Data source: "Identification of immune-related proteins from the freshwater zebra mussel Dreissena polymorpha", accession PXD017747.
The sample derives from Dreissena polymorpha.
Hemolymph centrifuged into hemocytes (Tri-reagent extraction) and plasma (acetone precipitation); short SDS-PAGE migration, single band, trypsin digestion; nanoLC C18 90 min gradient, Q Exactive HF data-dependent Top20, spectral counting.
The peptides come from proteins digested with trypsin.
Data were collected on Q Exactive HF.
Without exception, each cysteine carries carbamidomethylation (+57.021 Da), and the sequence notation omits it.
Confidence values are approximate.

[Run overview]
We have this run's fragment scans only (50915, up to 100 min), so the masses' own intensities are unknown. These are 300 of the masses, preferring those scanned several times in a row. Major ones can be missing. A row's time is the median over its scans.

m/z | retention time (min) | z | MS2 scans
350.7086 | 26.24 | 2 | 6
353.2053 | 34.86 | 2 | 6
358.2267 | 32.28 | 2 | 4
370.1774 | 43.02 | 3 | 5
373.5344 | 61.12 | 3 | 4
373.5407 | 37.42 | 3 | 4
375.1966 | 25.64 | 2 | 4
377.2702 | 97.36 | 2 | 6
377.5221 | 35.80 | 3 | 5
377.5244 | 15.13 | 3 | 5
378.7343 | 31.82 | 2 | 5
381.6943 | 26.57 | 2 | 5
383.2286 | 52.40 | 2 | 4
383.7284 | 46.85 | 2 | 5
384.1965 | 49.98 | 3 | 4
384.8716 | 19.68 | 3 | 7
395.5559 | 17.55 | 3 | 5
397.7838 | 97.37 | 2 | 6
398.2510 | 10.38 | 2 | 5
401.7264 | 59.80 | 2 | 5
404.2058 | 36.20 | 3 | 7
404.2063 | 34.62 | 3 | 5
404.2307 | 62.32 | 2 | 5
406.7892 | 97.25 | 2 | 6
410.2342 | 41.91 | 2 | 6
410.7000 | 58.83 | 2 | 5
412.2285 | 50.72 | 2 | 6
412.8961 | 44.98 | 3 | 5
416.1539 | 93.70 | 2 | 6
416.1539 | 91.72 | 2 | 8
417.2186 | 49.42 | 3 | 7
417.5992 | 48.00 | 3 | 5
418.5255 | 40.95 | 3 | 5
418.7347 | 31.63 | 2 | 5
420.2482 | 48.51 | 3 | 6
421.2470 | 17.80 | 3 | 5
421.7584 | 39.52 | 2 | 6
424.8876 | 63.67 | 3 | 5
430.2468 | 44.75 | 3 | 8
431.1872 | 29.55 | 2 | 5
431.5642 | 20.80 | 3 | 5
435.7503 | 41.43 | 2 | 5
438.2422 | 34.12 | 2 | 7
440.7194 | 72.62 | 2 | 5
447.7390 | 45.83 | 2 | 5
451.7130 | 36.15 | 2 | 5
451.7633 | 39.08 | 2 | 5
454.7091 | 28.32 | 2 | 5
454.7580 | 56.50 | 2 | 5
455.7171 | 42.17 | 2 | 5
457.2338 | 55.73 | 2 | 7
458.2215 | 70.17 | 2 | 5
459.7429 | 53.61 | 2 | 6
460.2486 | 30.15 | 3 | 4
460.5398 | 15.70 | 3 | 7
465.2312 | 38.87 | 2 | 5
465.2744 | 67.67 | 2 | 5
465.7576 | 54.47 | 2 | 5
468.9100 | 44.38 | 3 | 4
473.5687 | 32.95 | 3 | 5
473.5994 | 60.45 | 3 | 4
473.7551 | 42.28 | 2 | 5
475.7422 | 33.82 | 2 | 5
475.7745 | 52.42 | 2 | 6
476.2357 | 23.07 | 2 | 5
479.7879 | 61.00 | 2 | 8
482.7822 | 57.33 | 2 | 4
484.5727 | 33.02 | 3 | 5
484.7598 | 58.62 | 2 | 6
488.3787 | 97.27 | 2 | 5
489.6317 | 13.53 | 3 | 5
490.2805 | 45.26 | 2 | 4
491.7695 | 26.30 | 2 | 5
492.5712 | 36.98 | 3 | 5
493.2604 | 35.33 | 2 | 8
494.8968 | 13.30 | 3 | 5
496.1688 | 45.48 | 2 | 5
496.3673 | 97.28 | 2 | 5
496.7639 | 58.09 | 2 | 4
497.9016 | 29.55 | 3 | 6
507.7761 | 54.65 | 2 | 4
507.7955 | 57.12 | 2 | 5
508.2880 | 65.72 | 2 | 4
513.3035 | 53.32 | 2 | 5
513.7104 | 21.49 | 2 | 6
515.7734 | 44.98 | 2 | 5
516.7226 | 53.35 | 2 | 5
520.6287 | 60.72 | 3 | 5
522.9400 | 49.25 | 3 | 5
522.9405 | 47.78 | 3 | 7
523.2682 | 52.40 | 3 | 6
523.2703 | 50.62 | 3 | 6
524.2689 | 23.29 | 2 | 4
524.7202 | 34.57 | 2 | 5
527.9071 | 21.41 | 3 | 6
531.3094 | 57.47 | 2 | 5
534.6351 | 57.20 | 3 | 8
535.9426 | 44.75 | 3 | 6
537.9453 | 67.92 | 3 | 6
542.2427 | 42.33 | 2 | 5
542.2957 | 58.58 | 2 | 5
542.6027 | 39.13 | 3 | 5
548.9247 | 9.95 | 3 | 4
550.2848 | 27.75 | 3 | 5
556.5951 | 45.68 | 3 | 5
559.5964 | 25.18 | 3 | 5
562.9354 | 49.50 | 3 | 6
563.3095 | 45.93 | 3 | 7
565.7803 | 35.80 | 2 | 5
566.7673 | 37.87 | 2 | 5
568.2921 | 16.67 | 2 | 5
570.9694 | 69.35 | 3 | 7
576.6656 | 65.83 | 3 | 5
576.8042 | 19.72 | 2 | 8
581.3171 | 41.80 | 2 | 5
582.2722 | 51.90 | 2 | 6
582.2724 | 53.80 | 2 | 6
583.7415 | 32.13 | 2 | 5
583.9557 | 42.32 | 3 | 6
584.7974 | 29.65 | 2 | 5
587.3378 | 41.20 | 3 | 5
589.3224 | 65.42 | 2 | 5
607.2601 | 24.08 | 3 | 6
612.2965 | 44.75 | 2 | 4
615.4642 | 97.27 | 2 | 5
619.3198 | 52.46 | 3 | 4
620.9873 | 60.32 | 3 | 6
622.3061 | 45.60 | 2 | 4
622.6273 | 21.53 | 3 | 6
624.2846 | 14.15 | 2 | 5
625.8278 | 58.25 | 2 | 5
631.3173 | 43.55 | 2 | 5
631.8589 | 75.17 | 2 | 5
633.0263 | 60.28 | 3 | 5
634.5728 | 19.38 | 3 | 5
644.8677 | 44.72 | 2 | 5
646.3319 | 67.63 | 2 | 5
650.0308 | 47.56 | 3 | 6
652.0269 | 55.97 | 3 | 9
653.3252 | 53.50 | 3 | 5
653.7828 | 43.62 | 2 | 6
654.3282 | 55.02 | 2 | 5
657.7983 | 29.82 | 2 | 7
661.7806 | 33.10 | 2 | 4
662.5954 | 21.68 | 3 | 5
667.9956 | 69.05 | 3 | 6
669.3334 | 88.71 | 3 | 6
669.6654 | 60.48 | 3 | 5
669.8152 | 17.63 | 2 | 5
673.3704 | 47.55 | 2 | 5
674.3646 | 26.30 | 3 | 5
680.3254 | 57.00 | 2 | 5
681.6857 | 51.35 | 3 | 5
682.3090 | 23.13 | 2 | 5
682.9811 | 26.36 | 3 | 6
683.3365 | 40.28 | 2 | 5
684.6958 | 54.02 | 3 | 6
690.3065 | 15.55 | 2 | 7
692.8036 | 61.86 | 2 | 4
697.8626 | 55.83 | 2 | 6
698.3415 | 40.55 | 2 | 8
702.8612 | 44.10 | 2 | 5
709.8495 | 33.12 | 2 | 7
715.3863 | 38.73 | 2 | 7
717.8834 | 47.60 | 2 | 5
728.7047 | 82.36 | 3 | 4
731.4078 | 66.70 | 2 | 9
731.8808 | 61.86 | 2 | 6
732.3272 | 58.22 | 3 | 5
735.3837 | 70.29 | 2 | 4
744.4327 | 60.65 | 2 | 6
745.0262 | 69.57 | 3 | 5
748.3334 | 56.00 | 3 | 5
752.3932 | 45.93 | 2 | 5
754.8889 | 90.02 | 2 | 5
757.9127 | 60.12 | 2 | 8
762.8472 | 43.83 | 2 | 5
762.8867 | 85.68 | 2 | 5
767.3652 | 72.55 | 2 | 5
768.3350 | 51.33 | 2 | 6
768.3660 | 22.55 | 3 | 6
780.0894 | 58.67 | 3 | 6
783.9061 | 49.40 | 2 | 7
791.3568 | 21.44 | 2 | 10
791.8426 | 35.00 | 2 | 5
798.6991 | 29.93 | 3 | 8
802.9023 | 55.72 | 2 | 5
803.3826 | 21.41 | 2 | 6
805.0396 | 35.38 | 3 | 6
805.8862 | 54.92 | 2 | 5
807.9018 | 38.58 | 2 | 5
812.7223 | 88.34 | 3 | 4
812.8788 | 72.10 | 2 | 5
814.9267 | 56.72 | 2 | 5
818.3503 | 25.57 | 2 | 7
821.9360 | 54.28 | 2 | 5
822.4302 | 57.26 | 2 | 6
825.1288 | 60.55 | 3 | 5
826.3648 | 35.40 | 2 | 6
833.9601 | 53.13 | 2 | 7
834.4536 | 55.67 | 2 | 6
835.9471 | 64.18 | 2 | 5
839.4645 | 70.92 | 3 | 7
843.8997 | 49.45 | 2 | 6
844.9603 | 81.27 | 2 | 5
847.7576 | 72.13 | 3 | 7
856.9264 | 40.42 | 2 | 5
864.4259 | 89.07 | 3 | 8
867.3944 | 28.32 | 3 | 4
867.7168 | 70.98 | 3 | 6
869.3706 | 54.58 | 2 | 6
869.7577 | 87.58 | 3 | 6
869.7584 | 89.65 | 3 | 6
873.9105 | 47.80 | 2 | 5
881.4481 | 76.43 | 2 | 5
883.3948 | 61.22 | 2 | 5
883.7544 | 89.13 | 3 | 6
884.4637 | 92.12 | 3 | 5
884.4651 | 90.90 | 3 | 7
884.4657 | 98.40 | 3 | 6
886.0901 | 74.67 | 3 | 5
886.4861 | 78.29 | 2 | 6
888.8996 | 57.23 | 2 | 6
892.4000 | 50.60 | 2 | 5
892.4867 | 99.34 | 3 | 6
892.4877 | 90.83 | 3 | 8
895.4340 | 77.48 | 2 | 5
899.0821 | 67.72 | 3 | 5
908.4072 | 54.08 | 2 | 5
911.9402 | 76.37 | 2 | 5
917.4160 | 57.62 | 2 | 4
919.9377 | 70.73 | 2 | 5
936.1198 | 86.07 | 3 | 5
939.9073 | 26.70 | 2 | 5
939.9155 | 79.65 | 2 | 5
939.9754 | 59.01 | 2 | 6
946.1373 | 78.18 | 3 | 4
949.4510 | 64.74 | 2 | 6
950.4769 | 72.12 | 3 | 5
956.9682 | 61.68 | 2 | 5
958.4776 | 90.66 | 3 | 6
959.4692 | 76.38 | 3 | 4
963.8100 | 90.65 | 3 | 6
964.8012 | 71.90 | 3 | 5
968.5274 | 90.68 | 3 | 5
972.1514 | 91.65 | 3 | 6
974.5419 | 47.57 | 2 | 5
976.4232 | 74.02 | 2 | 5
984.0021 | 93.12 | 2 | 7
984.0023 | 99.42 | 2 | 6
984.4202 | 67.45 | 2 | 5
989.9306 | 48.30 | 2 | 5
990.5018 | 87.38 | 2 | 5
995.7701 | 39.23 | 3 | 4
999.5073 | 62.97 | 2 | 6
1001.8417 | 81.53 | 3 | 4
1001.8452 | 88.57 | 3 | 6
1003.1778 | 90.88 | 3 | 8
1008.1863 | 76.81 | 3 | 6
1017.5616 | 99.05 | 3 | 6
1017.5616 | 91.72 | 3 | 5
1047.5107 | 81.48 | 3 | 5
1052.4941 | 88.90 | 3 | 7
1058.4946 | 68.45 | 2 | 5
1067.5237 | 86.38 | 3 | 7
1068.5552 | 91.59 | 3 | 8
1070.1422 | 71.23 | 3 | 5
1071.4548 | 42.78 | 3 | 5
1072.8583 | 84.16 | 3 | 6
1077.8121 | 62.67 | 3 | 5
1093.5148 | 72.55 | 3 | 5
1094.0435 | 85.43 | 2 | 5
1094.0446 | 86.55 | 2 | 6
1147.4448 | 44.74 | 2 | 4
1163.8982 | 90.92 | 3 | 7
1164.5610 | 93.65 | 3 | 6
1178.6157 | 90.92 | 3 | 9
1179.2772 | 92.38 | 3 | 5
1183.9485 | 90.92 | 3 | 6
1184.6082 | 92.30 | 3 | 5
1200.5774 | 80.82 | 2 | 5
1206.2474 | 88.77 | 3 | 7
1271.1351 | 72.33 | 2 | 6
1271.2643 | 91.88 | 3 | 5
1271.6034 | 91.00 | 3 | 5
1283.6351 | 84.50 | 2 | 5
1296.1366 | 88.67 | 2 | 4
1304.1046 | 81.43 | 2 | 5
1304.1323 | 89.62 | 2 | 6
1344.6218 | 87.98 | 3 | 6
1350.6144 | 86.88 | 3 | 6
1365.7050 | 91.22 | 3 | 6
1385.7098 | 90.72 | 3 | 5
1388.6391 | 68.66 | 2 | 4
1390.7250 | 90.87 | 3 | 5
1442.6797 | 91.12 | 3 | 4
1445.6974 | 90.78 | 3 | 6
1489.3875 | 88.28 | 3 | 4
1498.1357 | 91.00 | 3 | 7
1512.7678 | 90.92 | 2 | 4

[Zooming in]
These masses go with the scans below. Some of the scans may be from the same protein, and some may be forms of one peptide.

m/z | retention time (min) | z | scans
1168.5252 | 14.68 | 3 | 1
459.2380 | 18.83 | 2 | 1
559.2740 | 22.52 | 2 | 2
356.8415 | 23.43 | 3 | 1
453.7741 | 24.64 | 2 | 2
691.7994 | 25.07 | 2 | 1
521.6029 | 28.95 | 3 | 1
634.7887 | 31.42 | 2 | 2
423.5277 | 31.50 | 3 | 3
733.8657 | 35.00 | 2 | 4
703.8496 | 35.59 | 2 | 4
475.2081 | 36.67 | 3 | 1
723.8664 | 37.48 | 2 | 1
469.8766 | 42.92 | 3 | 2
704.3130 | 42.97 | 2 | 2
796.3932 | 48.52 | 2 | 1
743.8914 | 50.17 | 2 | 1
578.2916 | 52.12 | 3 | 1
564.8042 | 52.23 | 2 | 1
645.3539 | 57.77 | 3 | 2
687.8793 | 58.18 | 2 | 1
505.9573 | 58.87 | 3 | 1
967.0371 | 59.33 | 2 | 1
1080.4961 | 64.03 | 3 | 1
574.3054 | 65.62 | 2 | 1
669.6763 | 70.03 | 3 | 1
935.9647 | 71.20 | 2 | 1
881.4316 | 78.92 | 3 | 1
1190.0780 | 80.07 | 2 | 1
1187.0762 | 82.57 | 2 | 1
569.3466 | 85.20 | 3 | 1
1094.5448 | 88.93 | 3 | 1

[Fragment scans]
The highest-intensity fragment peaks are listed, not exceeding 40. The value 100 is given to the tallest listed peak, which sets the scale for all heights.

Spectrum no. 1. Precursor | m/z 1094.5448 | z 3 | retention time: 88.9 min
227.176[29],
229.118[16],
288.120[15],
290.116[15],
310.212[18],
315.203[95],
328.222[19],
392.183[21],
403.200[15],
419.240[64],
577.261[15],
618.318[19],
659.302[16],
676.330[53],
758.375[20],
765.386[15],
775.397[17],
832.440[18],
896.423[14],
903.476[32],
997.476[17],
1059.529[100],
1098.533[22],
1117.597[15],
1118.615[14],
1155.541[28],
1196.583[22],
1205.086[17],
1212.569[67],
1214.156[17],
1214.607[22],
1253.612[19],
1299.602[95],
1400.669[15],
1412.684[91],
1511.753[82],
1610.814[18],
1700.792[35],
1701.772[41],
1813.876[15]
Peak annotations: 419.240 (y3 +FPR), 1059.529 (y8), 1196.583 (y9 +H), 1253.612 (y10 +G), 1400.669 (y11 +F), 1700.792 (y14 +GNE), 1813.876 (y15 +I), 227.176 (b2 +LI), 328.222 (b3 +T), 310.212 (b3-H2O), 290.116 (int(TMG)), 403.200 (int(ITMG))
Peptide: LITMGLGGEGYLNFIGNEFGHPEWLDFPR as its M+2 isotope
ID confidence: 0.75
Runners-up: LITMGLGGEGYLN(deam)FIGNEFGHPEWLDFPR as its M+1 isotope (prob. 0.10)

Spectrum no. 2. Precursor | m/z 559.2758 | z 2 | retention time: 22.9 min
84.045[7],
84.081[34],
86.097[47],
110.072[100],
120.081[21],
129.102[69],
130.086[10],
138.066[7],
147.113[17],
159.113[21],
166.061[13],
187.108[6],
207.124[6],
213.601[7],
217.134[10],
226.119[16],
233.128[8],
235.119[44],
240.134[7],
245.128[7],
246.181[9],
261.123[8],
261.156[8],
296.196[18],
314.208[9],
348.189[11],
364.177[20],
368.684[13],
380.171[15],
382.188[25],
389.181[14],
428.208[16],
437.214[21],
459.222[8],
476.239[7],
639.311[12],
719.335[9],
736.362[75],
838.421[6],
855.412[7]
Peak annotations: 147.113 (y1 +K), 261.156 (y2 +N), 348.189 (y3 +S), 639.311 (y5 +YQ), 736.362 (y6 +P), 368.684 (y6^2), 437.214 (y7^2 +H), 245.128 (b2 +FP), 382.188 (b3 +H), 129.102 (y1-H2O), 130.086 (y1-NH3), 459.222 (y4-NH3), 719.335 (y6-NH3), 855.412 (y7-H2O), 428.208 (y7-H2O^2), 364.177 (b3-H2O), 217.134 (a2), 207.124 (int(PH-CO)), 233.128 (int(PY-CO)), 235.119 (int(PH)), 261.123 (int(PY)), 389.181 (int(PYQ)), 84.045 (imm(Q-NH3)), 84.081 (imm(K-NH3)), 110.072 (imm(H)), 120.081 (imm(F))
Peptide: FPHPYQSNK
ID confidence: 0.99

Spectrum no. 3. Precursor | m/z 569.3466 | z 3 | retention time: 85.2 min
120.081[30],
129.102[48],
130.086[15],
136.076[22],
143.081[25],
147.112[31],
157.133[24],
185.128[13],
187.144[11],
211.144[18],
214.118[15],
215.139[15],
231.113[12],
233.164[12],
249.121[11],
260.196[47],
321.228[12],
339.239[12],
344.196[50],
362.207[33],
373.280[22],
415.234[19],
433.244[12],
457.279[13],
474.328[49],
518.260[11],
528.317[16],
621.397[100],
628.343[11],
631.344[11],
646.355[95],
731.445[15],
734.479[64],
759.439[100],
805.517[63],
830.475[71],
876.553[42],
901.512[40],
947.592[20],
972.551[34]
Peak annotations: 147.112 (y1 +K), 260.196 (y2 +L), 373.280 (y3 +I), 187.144 (y3^2), 474.328 (y4 +T), 621.397 (y5 +F), 734.479 (y6 +L), 805.517 (y7 +A), 876.553 (y8 +A), 947.592 (y9 +A), 339.239 (b3 +KPL), 646.355 (b6 +YSG), 759.439 (b7 +I), 830.475 (b8 +A), 901.512 (b9 +A), 972.551 (b10 +A), 129.102 (y1-H2O), 130.086 (y1-NH3), 321.228 (b3-H2O), 628.343 (b6-H2O), 731.445 (a7), 143.081 (int(AA)), 157.133 (int(IA-CO)), 185.128 (int(IA)), 211.144 (int(PL)), 214.118 (int(AAA)), 215.139 (int(TI)), 231.113 (int(FT-H2O)), 249.121 (int(FT)), 344.196 (int(LFT-H2O)), 362.207 (int(LFT)), 433.244 (int(ALFT)), 518.260 (int(PLYSG)), 631.344 (int(PLYSGI)), 120.081 (imm(F)), 136.076 (imm(Y))
Peptide: KPLYSGIAAALFTILK
ID confidence: 0.99

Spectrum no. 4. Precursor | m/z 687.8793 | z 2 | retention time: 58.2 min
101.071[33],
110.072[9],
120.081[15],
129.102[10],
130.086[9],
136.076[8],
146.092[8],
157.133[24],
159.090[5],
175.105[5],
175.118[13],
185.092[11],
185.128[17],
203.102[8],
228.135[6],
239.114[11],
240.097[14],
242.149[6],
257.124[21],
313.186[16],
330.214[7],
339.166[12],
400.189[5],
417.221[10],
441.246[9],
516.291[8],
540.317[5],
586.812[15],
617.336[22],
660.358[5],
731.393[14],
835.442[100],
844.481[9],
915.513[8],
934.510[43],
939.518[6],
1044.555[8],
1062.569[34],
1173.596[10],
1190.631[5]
Peak annotations: 175.118 (y1 +R), 417.221 (y4 +NGA), 516.291 (y5 +V), 617.336 (y6 +T), 835.442 (y8 +FA), 934.510 (y9 +V), 1062.569 (y10 +Q), 1190.631 (y11 +Q), 185.128 (b2 +AL), 313.186 (b3 +Q), 441.246 (b4 +Q), 540.317 (b5 +V), 400.189 (y4-NH3), 1044.555 (y10-H2O), 1173.596 (y11-NH3), 586.812 (y11-H2O^2), 157.133 (a2), 228.135 (int(QV)), 242.149 (int(LQ)), 257.124 (int(QQ)), 101.071 (imm(Q)), 120.081 (imm(F))
Peptide: ALQQVFATVNGAR
ID confidence: 0.99

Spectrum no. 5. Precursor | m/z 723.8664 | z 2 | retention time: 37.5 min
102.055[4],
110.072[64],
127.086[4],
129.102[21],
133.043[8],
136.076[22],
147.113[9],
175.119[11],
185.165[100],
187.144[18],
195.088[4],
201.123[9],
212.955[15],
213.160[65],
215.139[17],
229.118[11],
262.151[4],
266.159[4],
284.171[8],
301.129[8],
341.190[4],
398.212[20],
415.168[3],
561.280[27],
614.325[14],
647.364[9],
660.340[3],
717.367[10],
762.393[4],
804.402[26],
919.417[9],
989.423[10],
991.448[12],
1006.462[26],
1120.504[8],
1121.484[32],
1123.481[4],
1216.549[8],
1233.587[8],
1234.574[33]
Peak annotations: 147.113 (y1 +K), 284.171 (y2 +H), 341.190 (y3 +G), 398.212 (y4 +G), 561.280 (y5 +Y), 660.340 (y6 +V), 717.367 (y7 +G), 804.402 (y8 +S), 919.417 (y9 +D), 1006.462 (y10 +S), 1121.484 (y11 +D), 1234.574 (y12 +L), 213.160 (b2 +IV), 129.102 (y1-H2O), 266.159 (y2-H2O), 989.423 (y10-NH3), 1216.549 (y12-H2O), 185.165 (a2), 195.088 (int(GH)), 201.123 (int(LD-CO)), 229.118 (int(LD)), 110.072 (imm(H)), 136.076 (imm(Y))
Peptide: IVLDSDSGVYGGHK
ID confidence: 0.99

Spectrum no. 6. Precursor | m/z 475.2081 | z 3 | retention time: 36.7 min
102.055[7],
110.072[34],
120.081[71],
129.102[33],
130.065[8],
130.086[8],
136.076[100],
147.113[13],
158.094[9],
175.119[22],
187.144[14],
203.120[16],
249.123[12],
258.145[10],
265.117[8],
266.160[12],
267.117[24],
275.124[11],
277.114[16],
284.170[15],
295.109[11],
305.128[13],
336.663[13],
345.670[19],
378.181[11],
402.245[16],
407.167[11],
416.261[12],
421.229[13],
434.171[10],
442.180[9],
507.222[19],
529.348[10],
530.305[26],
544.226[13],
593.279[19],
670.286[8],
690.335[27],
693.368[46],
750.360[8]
Peak annotations: 147.113 (y1 +K), 284.170 (y2 +H), 421.229 (y3 +H), 593.279 (y5 +GD), 690.335 (y6 +P), 345.670 (y6^2), 295.109 (b2 +M(ox)F), 442.180 (b3 +F), 129.102 (y1-H2O), 130.086 (y1-NH3), 266.160 (y2-H2O), 336.663 (y6-H2O^2), 378.181 (b3-CH4SO), 507.222 (b4-CH4SO), 670.286 (b5-CH4SO), 267.117 (a2), 275.124 (int(HH)), 407.167 (int(PGDH)), 544.226 (int(PGDHH)), 102.055 (imm(E)), 110.072 (imm(H)), 120.081 (imm(F)), 136.076 (imm(Y))
Peptide: M(ox)FFEYPGDHHK
ID confidence: 0.99

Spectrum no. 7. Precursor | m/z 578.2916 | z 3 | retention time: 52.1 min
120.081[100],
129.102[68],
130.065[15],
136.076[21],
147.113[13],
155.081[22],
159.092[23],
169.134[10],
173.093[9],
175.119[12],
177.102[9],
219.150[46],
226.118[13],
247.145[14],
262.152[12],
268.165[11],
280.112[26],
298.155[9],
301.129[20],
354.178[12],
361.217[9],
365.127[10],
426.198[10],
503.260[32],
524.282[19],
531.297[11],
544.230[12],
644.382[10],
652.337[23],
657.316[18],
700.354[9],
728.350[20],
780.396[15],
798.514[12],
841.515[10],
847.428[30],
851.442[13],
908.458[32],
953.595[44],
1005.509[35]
Peak annotations: 175.119 (y1 +R), 262.152 (y2 +S), 361.217 (y3 +V), 524.282 (y4 +Y), 652.337 (y5 +Q), 780.396 (y6 +Q), 851.442 (y7 +A), 908.458 (y8 +G), 1005.509 (y9 +P), 503.260 (y9^2), 301.129 (b2 +HY), 544.230 (b4 +GW), 657.316 (b5 +L), 728.350 (b6 +A), 700.354 (a6), 226.118 (int(APG)), 354.178 (int(PGAQ)), 136.076 (imm(Y)), 159.092 (imm(W))
Peptide: HYGWLAPGAQQYVSR
ID confidence: 0.99

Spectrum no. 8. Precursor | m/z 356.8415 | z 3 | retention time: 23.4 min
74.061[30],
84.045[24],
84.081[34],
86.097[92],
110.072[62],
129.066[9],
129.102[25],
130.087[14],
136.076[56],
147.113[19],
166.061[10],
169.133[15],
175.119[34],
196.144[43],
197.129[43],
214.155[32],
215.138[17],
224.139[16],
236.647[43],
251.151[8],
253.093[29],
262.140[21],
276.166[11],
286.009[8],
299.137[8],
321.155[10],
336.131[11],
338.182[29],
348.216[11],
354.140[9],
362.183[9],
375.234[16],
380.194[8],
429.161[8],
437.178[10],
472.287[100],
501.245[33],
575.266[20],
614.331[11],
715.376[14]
Peak annotations: 175.119 (y1 +R), 338.182 (y2 +Y), 501.245 (y3 +Y), 614.331 (y4 +I), 715.376 (y5 +T), 354.140 (b3 +TDH), 321.155 (y2-NH3), 336.131 (b3-H2O), 437.178 (b4-H2O), 74.061 (a1), 197.129 (int(TI-H2O)), 215.138 (int(TI)), 253.093 (int(DH)), 86.097 (imm(L/I)), 110.072 (imm(H)), 136.076 (imm(Y))
Peptide: TDHTIYYR
ID confidence: 0.99

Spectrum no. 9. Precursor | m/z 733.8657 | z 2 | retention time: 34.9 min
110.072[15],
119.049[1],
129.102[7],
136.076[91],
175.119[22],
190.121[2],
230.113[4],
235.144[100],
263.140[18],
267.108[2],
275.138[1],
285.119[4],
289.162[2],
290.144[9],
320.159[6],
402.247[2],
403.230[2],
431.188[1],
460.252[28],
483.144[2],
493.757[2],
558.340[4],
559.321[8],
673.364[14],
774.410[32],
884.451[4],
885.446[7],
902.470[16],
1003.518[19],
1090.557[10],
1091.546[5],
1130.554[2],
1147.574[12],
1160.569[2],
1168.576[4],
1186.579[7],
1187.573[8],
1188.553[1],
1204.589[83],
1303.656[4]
Peak annotations: 175.119 (y1 +R), 289.162 (y2 +N), 402.247 (y3 +I), 558.340 (y5 +VG), 673.364 (y6 +D), 774.410 (y7 +T), 902.470 (y8 +Q), 1003.518 (y9 +T), 1090.557 (y10 +S), 1147.574 (y11 +G), 1204.589 (y12 +G), 1303.656 (y13 +V), 263.140 (b2 +YV), 320.159 (b3 +G), 884.451 (y8-H2O), 885.446 (y8-NH3), 1130.554 (y11-NH3), 1186.579 (y12-H2O), 1187.573 (y12-NH3), 1160.569 (b12-H2O), 235.144 (a2), 230.113 (int(TQ)), 136.076 (imm(Y))
Peptide: YVGGSTQTDVGINR
ID confidence: 0.99

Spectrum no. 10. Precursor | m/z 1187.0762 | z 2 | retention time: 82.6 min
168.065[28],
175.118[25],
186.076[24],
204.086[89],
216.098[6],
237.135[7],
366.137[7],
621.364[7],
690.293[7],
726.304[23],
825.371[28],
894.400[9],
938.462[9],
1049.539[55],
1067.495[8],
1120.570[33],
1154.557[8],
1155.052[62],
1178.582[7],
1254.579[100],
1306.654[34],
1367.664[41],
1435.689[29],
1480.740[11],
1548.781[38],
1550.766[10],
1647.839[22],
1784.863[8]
Peak annotations: 175.118 (y1 +R), 621.364 (y5), 1049.539 (y9), 1120.570 (y10 +A), 1306.654 (y11 +W), 1435.689 (y12 +E), 1548.781 (y13 +L), 1647.839 (y14 +V), 726.304 (b7), 825.371 (b8 +V), 938.462 (b9 +L), 1067.495 (b10 +E), 237.135 (int(HV))
Peptide: TSDN(deam)GIHVLEWAPMAEGIYLR
ID confidence: 0.80

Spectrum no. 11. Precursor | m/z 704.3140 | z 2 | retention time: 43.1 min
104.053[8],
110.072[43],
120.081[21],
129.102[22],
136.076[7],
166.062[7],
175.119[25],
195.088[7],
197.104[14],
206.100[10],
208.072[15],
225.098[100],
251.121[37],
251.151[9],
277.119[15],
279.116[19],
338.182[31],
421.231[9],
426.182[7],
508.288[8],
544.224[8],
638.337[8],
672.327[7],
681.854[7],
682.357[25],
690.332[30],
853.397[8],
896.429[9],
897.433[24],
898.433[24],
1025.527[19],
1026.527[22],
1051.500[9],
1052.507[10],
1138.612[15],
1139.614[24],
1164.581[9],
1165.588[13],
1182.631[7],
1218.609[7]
Against scan 6, this peptide measures about 15.99 Da lighter. Recurring here: scan 6's y3 and y6. Moved by the same mass: that scan's b2 to 279.116, b3 to 426.182.
Peak annotations: 421.231 (y3 +HHK), 690.332 (y6 +PGD), 853.397 (y7 +Y), 279.116 (b2 +MF), 426.182 (b3 +F), 129.102 (y1-H2O), 672.327 (y6-H2O), 251.121 (a2), 544.224 (int(PGDHH)), 104.053 (imm(M)), 110.072 (imm(H)), 120.081 (imm(F)), 136.076 (imm(Y))
Peptide: MFFEYPGDHHK
ID confidence: 0.99

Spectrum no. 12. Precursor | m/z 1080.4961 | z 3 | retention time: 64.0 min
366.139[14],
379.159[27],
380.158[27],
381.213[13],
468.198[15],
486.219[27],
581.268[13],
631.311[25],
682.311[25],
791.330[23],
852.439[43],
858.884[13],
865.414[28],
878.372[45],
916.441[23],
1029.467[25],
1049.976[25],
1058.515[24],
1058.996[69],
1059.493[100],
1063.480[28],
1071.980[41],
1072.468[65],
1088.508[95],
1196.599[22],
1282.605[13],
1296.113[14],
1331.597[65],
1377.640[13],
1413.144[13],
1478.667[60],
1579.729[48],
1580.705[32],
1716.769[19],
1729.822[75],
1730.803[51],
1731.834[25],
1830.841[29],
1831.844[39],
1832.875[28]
Peak annotations: 852.439 (y6), 1196.599 (y9 +KTD), 1729.822 (y14), 865.414 (y14^2), 1830.841 (y15 +T), 1058.515 (y18^2 +ATI), 1296.113 (y22^2), 1377.640 (y23^2 +Y), 1413.144 (y24^2 +A), 486.219 (b5), 1831.844 (y15 13C)
Peptide: DPTTAYSN(deam)CIATITPYTGDKTDHTIYYR
ID confidence: 0.45

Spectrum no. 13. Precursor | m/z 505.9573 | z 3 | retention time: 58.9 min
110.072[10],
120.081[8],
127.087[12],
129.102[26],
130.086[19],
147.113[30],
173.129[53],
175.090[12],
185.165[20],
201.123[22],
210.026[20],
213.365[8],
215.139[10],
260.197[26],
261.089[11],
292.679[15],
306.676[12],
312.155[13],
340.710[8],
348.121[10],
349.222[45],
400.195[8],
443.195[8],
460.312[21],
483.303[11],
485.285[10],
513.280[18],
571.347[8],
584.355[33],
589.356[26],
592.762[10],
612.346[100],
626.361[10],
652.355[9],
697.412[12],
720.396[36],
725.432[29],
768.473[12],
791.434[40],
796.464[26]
Peak annotations: 147.113 (y1 +K), 260.197 (y2 +L), 720.396 (y6), 791.434 (y7 +A), 652.355 (y11^2), 483.303 (b4), 612.346 (b5 +E), 306.676 (b5^2), 725.432 (b6 +L), 796.464 (b7 +A), 129.102 (y1-H2O), 130.086 (y1-NH3), 185.165 (a2), 584.355 (a5), 768.473 (a7), 348.121 (int(ESM)), 400.195 (int(RNE)), 513.280 (int(LRNE))
Peptide: VLRNELAIESMLK
ID confidence: 0.99

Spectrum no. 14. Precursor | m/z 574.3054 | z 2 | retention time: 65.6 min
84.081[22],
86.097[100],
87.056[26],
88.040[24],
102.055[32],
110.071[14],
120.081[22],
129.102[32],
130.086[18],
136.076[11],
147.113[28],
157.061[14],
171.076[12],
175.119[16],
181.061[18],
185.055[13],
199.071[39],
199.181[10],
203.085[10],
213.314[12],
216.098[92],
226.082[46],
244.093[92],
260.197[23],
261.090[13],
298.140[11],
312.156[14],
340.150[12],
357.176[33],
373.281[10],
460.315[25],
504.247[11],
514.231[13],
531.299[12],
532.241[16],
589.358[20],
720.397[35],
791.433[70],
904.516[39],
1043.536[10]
Against scan 13, this peptide measures about 368.25 Da lighter. Shared peaks include scan 13's y1, y2, y6 and y7. Moved by the same mass: scan 13's b5 to 244.093 (b2 here), b6 to 357.176 (b3 here).
Peak annotations: 147.113 (y1 +K), 260.197 (y2 +L), 720.397 (y6), 791.433 (y7 +A), 904.516 (y8 +L), 244.093 (b2 +NE), 357.176 (b3 +L), 129.102 (y1-H2O), 130.086 (y1-NH3), 226.082 (b2-H2O), 340.150 (b3-NH3), 87.056 (a1), 216.098 (a2), 84.081 (imm(K-NH3)), 86.097 (imm(L/I)), 102.055 (imm(E))
Peptide: NELAIESMLK
ID confidence: 0.85

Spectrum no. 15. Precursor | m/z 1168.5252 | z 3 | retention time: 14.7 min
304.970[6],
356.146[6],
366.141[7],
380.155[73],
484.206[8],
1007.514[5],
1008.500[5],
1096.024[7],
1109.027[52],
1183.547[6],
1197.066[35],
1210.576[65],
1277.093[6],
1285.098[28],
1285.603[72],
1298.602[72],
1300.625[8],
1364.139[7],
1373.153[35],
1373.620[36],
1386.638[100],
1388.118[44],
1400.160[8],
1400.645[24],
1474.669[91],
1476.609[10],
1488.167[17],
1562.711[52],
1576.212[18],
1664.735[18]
Peak annotations: -
Peptide: none found

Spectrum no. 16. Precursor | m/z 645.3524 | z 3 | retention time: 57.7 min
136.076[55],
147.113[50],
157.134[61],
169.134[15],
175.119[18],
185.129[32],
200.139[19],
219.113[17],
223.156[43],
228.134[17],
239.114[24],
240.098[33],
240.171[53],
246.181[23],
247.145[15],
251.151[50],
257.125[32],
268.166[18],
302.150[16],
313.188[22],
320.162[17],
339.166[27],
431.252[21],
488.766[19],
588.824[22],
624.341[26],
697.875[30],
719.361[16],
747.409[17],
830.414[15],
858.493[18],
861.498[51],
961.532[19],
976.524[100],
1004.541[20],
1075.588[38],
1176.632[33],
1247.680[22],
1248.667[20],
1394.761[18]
Compared with scan 4, this peptide measures about 559.29 Da heavier. Recurring here: scan 4's b2 and b3. Moved by the same mass: that scan's y4 to 976.524 (y9 here), y5 to 1075.588 (y10 here), y6 to 1176.632 (y11 here).
Peak annotations: 147.113 (y1 +K), 246.181 (y2 +V), 861.498 (y8), 431.252 (y8^2), 976.524 (y9 +N(deam)), 488.766 (y9^2), 1075.588 (y10 +V), 1176.632 (y11 +T), 588.824 (y11^2), 1247.680 (y12 +A), 624.341 (y12^2), 697.875 (y13^2 +F), 747.409 (y14^2 +V), 185.129 (b2 +AL), 313.188 (b3 +Q), 157.134 (a2), 200.139 (int(QV-CO)), 219.113 (int(FA)), 228.134 (int(QV)), 247.145 (int(VF)), 257.125 (int(QQ)), 302.150 (int(FAT-H2O)), 320.162 (int(FAT)), 136.076 (imm(Y))
Peptide: ALQQVFATVN(deam)GARPYAVK
ID confidence: 0.99

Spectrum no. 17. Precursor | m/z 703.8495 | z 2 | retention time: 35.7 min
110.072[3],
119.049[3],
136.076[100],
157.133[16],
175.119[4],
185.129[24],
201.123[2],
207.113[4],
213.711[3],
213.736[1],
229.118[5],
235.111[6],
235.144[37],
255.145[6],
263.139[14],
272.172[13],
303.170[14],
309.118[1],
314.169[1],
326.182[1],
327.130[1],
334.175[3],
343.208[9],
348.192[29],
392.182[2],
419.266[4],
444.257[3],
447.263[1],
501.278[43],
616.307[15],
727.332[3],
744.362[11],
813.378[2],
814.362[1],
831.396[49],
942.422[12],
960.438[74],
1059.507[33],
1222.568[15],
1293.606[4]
Peak annotations: 175.119 (y1 +R), 272.172 (y2 +P), 343.208 (y3 +A), 444.257 (y4 +T), 501.278 (y5 +G), 616.307 (y6 +D), 744.362 (y7 +Q), 831.396 (y8 +S), 960.438 (y9 +E), 1059.507 (y10 +V), 1222.568 (y11 +Y), 1293.606 (y12 +A), 185.129 (b2 +LA), 348.192 (b3 +Y), 447.263 (b4 +V), 255.145 (y2-NH3), 326.182 (y3-NH3), 727.332 (y7-NH3), 813.378 (y8-H2O), 814.362 (y8-NH3), 942.422 (y9-H2O), 157.133 (a2), 419.266 (a4), 201.123 (int(VE-CO)), 229.118 (int(VE)), 235.144 (int(YV-CO)), 263.139 (int(YV)), 334.175 (int(AYV)), 392.182 (int(YVE)), 136.076 (imm(Y))
Peptide: LAYVESQDGTAPR
ID confidence: 0.99

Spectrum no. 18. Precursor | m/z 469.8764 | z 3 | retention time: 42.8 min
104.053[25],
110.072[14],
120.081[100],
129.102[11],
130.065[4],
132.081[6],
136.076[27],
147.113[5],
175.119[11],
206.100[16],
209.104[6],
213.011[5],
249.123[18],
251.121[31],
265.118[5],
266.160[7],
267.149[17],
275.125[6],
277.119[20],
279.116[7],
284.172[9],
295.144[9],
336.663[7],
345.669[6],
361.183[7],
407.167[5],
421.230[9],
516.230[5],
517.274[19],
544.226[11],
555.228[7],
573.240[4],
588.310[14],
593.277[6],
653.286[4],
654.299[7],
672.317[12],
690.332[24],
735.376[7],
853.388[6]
The same neutral mass as scan 11, in a different charge state and at about the same time. Recurring here: scan 11's b2, y3, y6 and y7.
Peak annotations: 147.113 (y1 +K), 284.172 (y2 +H), 421.230 (y3 +H), 593.277 (y5 +GD), 690.332 (y6 +P), 345.669 (y6^2), 853.388 (y7 +Y), 279.116 (b2 +MF), 555.228 (b4 +FE), 129.102 (y1-H2O), 266.160 (y2-H2O), 672.317 (y6-H2O), 336.663 (y6-H2O^2), 251.121 (a2), 249.123 (int(FE-CO)), 267.149 (int(FF-CO)), 275.125 (int(HH)), 277.119 (int(FE)), 295.144 (int(FF)), 407.167 (int(PGDH)), 544.226 (int(PGDHH)), 104.053 (imm(M)), 110.072 (imm(H)), 120.081 (imm(F)), 136.076 (imm(Y))
Peptide: MFFEYPGDHHK
ID confidence: 0.99

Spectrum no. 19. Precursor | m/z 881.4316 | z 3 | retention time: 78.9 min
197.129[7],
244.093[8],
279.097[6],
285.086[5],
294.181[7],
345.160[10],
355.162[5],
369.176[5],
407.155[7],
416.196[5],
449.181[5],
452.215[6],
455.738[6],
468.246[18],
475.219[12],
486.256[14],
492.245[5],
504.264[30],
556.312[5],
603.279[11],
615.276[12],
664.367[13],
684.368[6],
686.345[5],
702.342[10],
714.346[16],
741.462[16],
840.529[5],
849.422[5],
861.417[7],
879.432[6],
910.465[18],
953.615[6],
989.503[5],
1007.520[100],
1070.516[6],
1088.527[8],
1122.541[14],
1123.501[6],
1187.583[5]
Peak annotations: 294.181 (y2 +FK), 197.129 (y3^2 +V), 556.312 (y4 +Y), 684.368 (y5 +Q), 910.465 (y7 +PE), 455.738 (y7^2), 1007.520 (y8 +P), 504.264 (y8^2), 1122.541 (y9 +D), 486.256 (b4), 1088.527 (b9), 1187.583 (b10 +V), 989.503 (y8-H2O), 369.176 (b3-H2O), 468.246 (b4-H2O), 664.367 (b6-H2O), 1070.516 (b9-H2O), 244.093 (int(DQ)), 279.097 (int(YD)), 355.162 (int(PEQ)), 407.155 (int(YDQ)), 449.181 (int(FWD)), 452.215 (int(PPEQ)), 475.219 (int(PVYD)), 603.279 (int(PVYDQ)), 615.276 (int(PPEQY)), 702.342 (int(PVYDQV)), 714.346 (int(PPEQYV))
Peptide: EEKVPVYDQVFWDPPEQYVFK
ID confidence: 0.99

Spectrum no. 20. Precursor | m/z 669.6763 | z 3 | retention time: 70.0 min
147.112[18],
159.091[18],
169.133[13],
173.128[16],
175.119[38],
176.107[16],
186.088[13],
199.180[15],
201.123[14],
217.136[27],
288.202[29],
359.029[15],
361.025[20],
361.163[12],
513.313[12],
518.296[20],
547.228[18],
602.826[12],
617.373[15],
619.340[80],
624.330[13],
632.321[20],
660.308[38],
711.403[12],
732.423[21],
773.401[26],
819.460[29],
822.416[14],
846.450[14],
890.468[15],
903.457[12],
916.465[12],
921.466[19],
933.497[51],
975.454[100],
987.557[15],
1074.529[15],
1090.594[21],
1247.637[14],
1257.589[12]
Peak annotations: 175.119 (y1 +R), 288.202 (y2 +L), 518.296 (y4 +TE), 619.340 (y5 +T), 732.423 (y6 +L), 819.460 (y7 +S), 933.497 (y8 +N), 547.228 (b4), 660.308 (b5 +I), 773.401 (b6 +L), 975.454 (b8 +SD), 1074.529 (b9 +V), 916.465 (y8-NH3), 1257.589 (b11-H2O), 632.321 (a5), 173.128 (int(LS-CO)), 201.123 (int(LS))
Peptide: TRECILSDVNSLTTELR
ID confidence: 0.99

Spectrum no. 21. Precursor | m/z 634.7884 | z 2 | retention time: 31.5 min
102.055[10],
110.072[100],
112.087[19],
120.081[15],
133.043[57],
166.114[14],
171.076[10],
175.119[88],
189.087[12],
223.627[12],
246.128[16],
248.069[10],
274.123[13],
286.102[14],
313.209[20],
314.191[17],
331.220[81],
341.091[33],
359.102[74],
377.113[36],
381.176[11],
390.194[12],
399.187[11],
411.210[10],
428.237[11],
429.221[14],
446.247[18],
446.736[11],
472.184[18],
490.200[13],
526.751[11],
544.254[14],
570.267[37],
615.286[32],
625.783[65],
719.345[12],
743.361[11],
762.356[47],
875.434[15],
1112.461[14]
Peak annotations: 175.119 (y1 +R), 331.220 (y2 +R), 446.247 (y3 +D), 390.194 (y6^2 +FAD), 446.736 (y7^2 +L), 526.751 (y8^2 +C), 570.267 (y9^2 +S), 377.113 (b3 +ESC), 490.200 (b4 +L), 313.209 (y2-H2O), 314.191 (y2-NH3), 428.237 (y3-H2O), 429.221 (y3-NH3), 615.286 (y5-NH3), 762.356 (y6-NH3), 875.434 (y7-NH3), 359.102 (b3-H2O), 472.184 (b4-H2O), 102.055 (a1), 189.087 (a2), 625.783 (p-H2O^2), 246.128 (int(CL-CO)), 248.069 (int(SC)), 274.123 (int(CL)), 112.087 (imm(R-NH3)), 120.081 (imm(F)), 133.043 (imm(C(cam)))
Peptide: ESCLFADDRR
ID confidence: 0.99

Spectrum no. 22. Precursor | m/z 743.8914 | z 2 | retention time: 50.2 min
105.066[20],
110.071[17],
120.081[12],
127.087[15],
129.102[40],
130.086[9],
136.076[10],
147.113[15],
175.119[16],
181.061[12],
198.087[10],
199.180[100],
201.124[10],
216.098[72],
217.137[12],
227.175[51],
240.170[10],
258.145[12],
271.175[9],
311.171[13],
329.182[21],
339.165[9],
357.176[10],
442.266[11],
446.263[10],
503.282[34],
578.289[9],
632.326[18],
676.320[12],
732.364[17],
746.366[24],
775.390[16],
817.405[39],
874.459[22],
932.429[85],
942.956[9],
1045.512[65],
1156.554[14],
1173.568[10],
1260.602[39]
Peak annotations: 147.113 (y1 +K), 446.263 (y4 +GLE), 503.282 (y5 +G), 632.326 (y6 +E), 746.366 (y7 +N), 817.405 (y8 +A), 932.429 (y9 +D), 1045.512 (y10 +I), 1173.568 (y11 +Q), 1260.602 (y12 +S), 227.175 (b2 +LL), 442.266 (b4 +SQ), 129.102 (y1-H2O), 130.086 (y1-NH3), 258.145 (y2-H2O), 1156.554 (y11-NH3), 578.289 (y11-H2O^2), 199.180 (a2), 198.087 (int(SQ-H2O)), 201.124 (int(LS)), 216.098 (int(SQ)), 311.171 (int(LSQ-H2O)), 329.182 (int(LSQ)), 357.176 (int(QID))
Peptide: LLSQIDANEGGLEK
ID confidence: 0.99

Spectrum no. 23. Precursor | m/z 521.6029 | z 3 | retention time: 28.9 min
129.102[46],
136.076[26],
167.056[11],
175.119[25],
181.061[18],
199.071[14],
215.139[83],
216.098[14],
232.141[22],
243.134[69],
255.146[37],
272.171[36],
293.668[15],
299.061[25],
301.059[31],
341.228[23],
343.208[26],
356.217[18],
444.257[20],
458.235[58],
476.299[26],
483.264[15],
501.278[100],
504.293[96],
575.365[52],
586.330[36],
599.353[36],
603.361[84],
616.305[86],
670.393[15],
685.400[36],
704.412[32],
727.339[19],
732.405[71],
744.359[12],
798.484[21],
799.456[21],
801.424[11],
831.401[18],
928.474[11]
Compared with scan 17, this peptide measures about 156.10 Da heavier. Shared peaks include scan 17's y1, y2, y3, y4, y5, y6, y7 and y8. Moved by the same mass: that scan's b2 to 341.228 (b3 here), b3 to 504.293 (b4 here), b4 to 603.361 (b5 here).
Peak annotations: 175.119 (y1 +R), 272.171 (y2 +P), 343.208 (y3 +A), 444.257 (y4 +T), 501.278 (y5 +G), 616.305 (y6 +D), 744.359 (y7 +Q), 831.401 (y8 +S), 341.228 (b3 +RLA), 504.293 (b4 +Y), 603.361 (b5 +V), 732.405 (b6 +E), 255.146 (y2-NH3), 483.264 (y5-H2O), 727.339 (y7-NH3), 586.330 (b5-NH3), 293.668 (b5-NH3^2), 801.424 (b7-H2O), 476.299 (a4), 575.365 (a5), 704.412 (a6), 216.098 (int(SQ)), 136.076 (imm(Y))
Peptide: RLAYVESQDGTAPR
ID confidence: 0.99

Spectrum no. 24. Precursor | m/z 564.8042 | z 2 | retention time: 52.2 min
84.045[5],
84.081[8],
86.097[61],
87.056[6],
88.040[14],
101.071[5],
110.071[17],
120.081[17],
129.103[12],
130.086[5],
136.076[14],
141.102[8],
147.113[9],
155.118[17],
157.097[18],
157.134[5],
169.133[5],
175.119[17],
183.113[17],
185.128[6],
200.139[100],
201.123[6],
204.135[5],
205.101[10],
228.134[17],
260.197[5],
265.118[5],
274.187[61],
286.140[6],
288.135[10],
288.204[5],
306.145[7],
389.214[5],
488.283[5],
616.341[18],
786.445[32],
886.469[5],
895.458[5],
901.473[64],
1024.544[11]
Peak annotations: 175.119 (y1 +R), 274.187 (y2 +V), 389.214 (y3 +D), 488.283 (y4 +V), 616.341 (y5 +Q), 786.445 (y7 +GI), 901.473 (y8 +D), 228.134 (b2 +NI), 87.056 (a1), 200.139 (a2), 286.140 (int(IDG)), 84.045 (imm(Q-NH3)), 86.097 (imm(L/I)), 88.040 (imm(D)), 101.071 (imm(Q))
Peptide: NIDGIQVDVR
ID confidence: 0.99

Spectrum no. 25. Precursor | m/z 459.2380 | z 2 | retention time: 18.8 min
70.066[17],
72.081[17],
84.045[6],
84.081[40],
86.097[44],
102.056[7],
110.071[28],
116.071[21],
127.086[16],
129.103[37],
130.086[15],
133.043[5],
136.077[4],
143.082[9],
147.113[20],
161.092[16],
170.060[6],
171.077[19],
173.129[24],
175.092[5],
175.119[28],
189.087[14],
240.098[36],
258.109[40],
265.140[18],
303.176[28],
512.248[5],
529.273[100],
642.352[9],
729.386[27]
Peak annotations: 175.119 (y1 +R), 303.176 (y2 +Q), 529.273 (y4 +PE), 265.140 (y4^2), 642.352 (y5 +I), 729.386 (y6 +S), 189.087 (b2 +ST), 512.248 (y4-NH3), 171.077 (b2-H2O), 258.109 (b3-H2O), 161.092 (a2), 70.066 (imm(P)), 84.045 (imm(E-H2O)), 86.097 (imm(L/I)), 102.056 (imm(E))
Peptide: STSIPEQR
ID confidence: 0.98

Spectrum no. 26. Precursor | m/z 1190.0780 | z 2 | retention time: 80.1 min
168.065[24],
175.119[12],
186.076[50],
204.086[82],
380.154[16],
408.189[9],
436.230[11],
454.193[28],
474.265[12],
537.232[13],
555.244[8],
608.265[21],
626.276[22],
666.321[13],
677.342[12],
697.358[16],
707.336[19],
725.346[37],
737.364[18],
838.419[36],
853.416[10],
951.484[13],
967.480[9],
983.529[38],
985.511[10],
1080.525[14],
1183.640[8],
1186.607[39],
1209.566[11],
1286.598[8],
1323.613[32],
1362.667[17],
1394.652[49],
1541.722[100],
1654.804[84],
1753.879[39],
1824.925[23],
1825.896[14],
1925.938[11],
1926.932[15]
Peak annotations: -
Peptide: no peptide assigned

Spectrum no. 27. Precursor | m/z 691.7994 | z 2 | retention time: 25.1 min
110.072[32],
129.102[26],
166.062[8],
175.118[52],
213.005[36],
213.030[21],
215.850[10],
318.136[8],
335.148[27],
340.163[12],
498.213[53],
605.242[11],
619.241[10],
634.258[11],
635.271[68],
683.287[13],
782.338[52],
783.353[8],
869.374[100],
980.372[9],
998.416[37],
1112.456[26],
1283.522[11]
Peak annotations: 175.118 (y1 +R), 335.148 (y2 +C), 498.213 (y3 +Y), 635.271 (y4 +H), 782.338 (y5 +F), 869.374 (y6 +S), 998.416 (y7 +E), 1112.456 (y8 +N), 1283.522 (y10 +GN), 605.242 (y9-NH3^2), 129.102 (a2), 683.287 (p-NH3^2), 110.072 (imm(H))
Peptide: VGNNESFHYCR
ID confidence: 0.99

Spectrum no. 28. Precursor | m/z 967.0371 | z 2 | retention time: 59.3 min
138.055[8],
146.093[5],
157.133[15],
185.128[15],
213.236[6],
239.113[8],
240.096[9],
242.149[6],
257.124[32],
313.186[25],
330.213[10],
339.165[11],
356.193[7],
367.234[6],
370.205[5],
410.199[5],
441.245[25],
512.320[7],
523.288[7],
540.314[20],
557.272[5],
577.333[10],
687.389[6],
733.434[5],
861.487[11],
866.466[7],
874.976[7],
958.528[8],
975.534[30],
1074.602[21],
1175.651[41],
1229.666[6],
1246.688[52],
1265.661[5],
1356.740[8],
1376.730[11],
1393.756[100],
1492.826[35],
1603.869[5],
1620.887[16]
Relative to scan 16, the neutral mass is about 0.98 Da lighter. Recurring here: scan 16's b2, b3 and y8. Shifted by that mass: scan 16's y9 to 975.534, y10 to 1074.602, y11 to 1175.651, y12 to 1246.688.
Peak annotations: 577.333 (y5), 733.434 (y6 +R), 861.487 (y8 +GA), 975.534 (y9 +N), 1074.602 (y10 +V), 1175.651 (y11 +T), 1246.688 (y12 +A), 1393.756 (y13 +F), 1492.826 (y14 +V), 1620.887 (y15 +Q), 874.976 (y16^2 +Q), 185.128 (b2 +AL), 313.186 (b3 +Q), 441.245 (b4 +Q), 540.314 (b5 +V), 958.528 (b9), 1356.740 (b13), 1229.666 (y12-NH3), 1376.730 (y13-NH3), 1603.869 (y15-NH3), 866.466 (y16-NH3^2), 523.288 (b5-NH3), 157.133 (a2), 512.320 (a5), 242.149 (int(LQ)), 257.124 (int(QQ)), 356.193 (int(QQV)), 370.205 (int(LQQ))
Peptide: ALQQVFATVNGARPYAVK
ID confidence: 0.99

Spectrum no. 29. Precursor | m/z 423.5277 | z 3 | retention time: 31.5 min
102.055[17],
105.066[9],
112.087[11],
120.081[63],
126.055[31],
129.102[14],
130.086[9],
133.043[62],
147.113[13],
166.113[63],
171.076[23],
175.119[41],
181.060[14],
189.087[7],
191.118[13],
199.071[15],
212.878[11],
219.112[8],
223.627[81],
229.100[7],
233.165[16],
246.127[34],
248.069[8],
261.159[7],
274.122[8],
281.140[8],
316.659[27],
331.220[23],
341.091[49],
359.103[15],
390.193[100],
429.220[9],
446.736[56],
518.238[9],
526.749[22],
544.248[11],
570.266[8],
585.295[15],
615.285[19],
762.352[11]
The same neutral mass as scan 21, at another charge and at about the same time. Shared peaks include scan 21's y1, y2, y6^2, y7^2, y8^2 and y9^2.
Peak annotations: 175.119 (y1 +R), 331.220 (y2 +R), 166.113 (y2^2), 223.627 (y3^2 +D), 281.140 (y4^2 +D), 316.659 (y5^2 +A), 390.193 (y6^2 +F), 446.736 (y7^2 +L), 526.749 (y8^2 +C), 570.266 (y9^2 +S), 429.220 (y3-NH3), 544.248 (y4-NH3), 615.285 (y5-NH3), 762.352 (y6-NH3), 518.238 (y8-NH3^2), 199.071 (b2-H2O), 359.103 (b3-H2O), 102.055 (a1), 189.087 (a2), 191.118 (int(FA-CO)), 219.112 (int(FA)), 233.165 (int(LF-CO)), 246.127 (int(CL-CO)), 248.069 (int(SC)), 261.159 (int(LF)), 274.122 (int(CL)), 112.087 (imm(R-NH3)), 120.081 (imm(F)), 133.043 (imm(C(cam)))
Peptide: ESCLFADDRR
ID confidence: 0.99

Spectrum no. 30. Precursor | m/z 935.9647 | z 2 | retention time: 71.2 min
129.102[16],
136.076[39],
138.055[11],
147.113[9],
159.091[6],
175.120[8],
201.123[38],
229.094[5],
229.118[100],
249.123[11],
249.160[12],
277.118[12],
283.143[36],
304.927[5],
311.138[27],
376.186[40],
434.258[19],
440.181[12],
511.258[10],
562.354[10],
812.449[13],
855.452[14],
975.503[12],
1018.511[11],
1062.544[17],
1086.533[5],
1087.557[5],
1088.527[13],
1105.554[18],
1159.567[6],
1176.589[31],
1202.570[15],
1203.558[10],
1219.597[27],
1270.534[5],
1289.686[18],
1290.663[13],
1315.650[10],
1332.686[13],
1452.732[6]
Peak annotations: -
Peptide: none found

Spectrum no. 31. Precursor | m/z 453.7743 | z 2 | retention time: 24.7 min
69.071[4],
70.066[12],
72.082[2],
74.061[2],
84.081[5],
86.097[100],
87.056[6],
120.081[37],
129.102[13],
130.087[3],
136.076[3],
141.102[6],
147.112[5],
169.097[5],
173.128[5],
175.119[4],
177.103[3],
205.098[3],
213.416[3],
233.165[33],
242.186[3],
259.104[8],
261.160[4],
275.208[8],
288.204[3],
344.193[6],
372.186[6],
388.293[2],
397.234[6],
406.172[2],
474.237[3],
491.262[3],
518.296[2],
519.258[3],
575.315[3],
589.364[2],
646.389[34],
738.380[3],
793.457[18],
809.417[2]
Peak annotations: 147.112 (y1 +K), 261.160 (b2 +FL), 518.296 (b4 +KE), 646.389 (b5 +K), 129.102 (y1-H2O), 130.087 (y1-NH3), 233.165 (a2), 242.186 (int(LK)), 372.186 (int(EKN)), 84.081 (imm(K-NH3)), 86.097 (imm(L/I)), 87.056 (imm(N)), 120.081 (imm(F))
Peptide: FLKEKNK
ID confidence: 0.25
Runners-up: IKEFNKK (prob. 0.10)

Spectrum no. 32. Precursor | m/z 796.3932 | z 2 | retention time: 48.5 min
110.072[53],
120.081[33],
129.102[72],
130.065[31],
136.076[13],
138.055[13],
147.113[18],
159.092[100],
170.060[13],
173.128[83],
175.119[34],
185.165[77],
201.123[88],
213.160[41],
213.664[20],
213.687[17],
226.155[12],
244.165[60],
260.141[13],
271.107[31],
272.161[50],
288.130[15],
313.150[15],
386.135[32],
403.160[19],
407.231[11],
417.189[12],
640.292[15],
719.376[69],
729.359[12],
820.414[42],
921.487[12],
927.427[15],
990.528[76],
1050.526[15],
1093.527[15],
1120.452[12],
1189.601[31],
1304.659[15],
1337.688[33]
Peak annotations: 147.113 (y1 +K), 244.165 (y2 +P), 407.231 (y3 +Y), 719.376 (y6 +PNT), 820.414 (y7 +T), 990.528 (y9 +GI), 1189.601 (y11 +AQ), 1304.659 (y12 +D), 288.130 (b2 +WT), 403.160 (b3 +D), 129.102 (y1-H2O), 226.155 (y2-H2O), 260.141 (a2), 272.161 (int(GIT)), 313.150 (int(TPN)), 136.076 (imm(Y)), 159.092 (imm(W))
Peptide: WTDAQGITPNTYPK
ID confidence: 0.99

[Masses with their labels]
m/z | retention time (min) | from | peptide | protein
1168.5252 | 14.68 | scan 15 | unlabelled | -
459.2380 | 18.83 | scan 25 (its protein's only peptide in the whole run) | STSIPEQR | Uncharacterized protein (A0A9D3YD56) (rests on one peptide)
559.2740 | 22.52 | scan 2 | FPHPYQSNK | Uncharacterized protein (A0A9D4ERL0)
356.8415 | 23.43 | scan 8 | TDHTIYYR | Uncharacterized protein (A0A9D4ERL0)
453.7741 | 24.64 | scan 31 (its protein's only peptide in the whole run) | FLKEKNK (only a guess) | Uncharacterized protein (A0A9D4RTS2), if the peptide is right (rests on one peptide)
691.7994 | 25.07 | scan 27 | VGNNESFHYCR | 1,4-alpha-glucan branching enzyme (A0A9D4MWN9)
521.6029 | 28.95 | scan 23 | RLAYVESQDGTAPR | Uncharacterized protein (A0A9D4ERL0)
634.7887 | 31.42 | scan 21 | ESCLFADDRR | Uncharacterized protein (A0A9D4ERL0)
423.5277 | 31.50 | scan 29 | ESCLFADDRR | Uncharacterized protein (A0A9D4ERL0)
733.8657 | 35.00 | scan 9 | YVGGSTQTDVGINR | Uncharacterized protein (A0A9D4ERL0)
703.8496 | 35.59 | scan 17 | LAYVESQDGTAPR | Uncharacterized protein (A0A9D4ERL0)
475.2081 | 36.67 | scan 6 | M(ox)FFEYPGDHHK | Uncharacterized protein (A0A9D4ERL0)
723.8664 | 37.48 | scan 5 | IVLDSDSGVYGGHK | 1,4-alpha-glucan branching enzyme (A0A9D4MWN9)
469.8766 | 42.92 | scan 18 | MFFEYPGDHHK | Uncharacterized protein (A0A9D4ERL0)
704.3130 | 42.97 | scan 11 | MFFEYPGDHHK | Uncharacterized protein (A0A9D4ERL0)
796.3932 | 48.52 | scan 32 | WTDAQGITPNTYPK | Uncharacterized protein (A0A9D4LS31)
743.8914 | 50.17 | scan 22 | LLSQIDANEGGLEK | 1,4-alpha-glucan branching enzyme (A0A9D4MWN9)
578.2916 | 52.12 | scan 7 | HYGWLAPGAQQYVSR | 1,4-alpha-glucan branching enzyme (A0A9D4MWN9)
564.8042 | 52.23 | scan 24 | NIDGIQVDVR | Uncharacterized protein (A0A9D4MBD4)
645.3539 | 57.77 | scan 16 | ALQQVFATVN(deam)GARPYAVK | Uncharacterized protein (A0A9D4ERL0)
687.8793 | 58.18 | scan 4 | ALQQVFATVNGAR | Uncharacterized protein (A0A9D4ERL0)
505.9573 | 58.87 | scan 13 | VLRNELAIESMLK | Uncharacterized protein (A0A9D4JP94)
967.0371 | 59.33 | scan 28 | ALQQVFATVNGARPYAVK | Uncharacterized protein (A0A9D4ERL0)
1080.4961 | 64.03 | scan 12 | DPTTAYSN(deam)CIATITPYTGDKTDHTIYYR (only a guess) | Uncharacterized protein (A0A9D4ERL0), if the peptide is right
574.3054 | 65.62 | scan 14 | NELAIESMLK | Uncharacterized protein (A0A9D4JP94)
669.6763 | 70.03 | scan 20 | TRECILSDVNSLTTELR | Uncharacterized protein (A0A9D4LS31)
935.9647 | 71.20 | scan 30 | unlabelled | -
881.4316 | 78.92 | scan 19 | EEKVPVYDQVFWDPPEQYVFK | 1,4-alpha-glucan branching enzyme (A0A9D4MWN9)
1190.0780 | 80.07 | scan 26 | unlabelled | -
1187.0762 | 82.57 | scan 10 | TSDN(deam)GIHVLEWAPMAEGIYLR (uncertain) | 1,4-alpha-glucan branching enzyme (A0A9D4MWN9), if the peptide is right
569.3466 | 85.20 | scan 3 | KPLYSGIAAALFTILK | Uncharacterized protein (A0A9D4ERL0)
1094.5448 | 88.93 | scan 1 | LITMGLGGEGYLNFIGNEFGHPEWLDFPR as its M+2 isotope (uncertain) | 1,4-alpha-glucan branching enzyme (A0A9D4MWN9)

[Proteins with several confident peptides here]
- Scans 1, 5, 7, 19, 22 and 27: 6 peptides of 1,4-alpha-glucan branching enzyme (DPMN_007701, A0A9D4MWN9). These scans cover residues 37-50, 149-169, 508-547, 576-590 and 637-650 of its 688 residues. Scan 10 may belong here too.
- Scans 2, 3, 4, 6, 8, 9, 11, 16, 17, 18, 21, 23, 28 and 29: 10 peptides of Uncharacterized protein (DPMN_163179, A0A9D4ERL0). These scans cover residues 47-56, 60-73, 125-140, 260-291, 473-480, 517-525 and 586-596 of its 724 residues. Scan 12 may belong here too.
- Scans 13 and 14: 2 peptides of Uncharacterized protein (DPMN_143350, A0A9D4JP94). These scans cover residues 30-42 of its 84 residues.
- Scans 20 and 32: 2 peptides of Uncharacterized protein (DPMN_025763, A0A9D4LS31). These scans cover residues 340-353 and 492-508 of its 943 residues.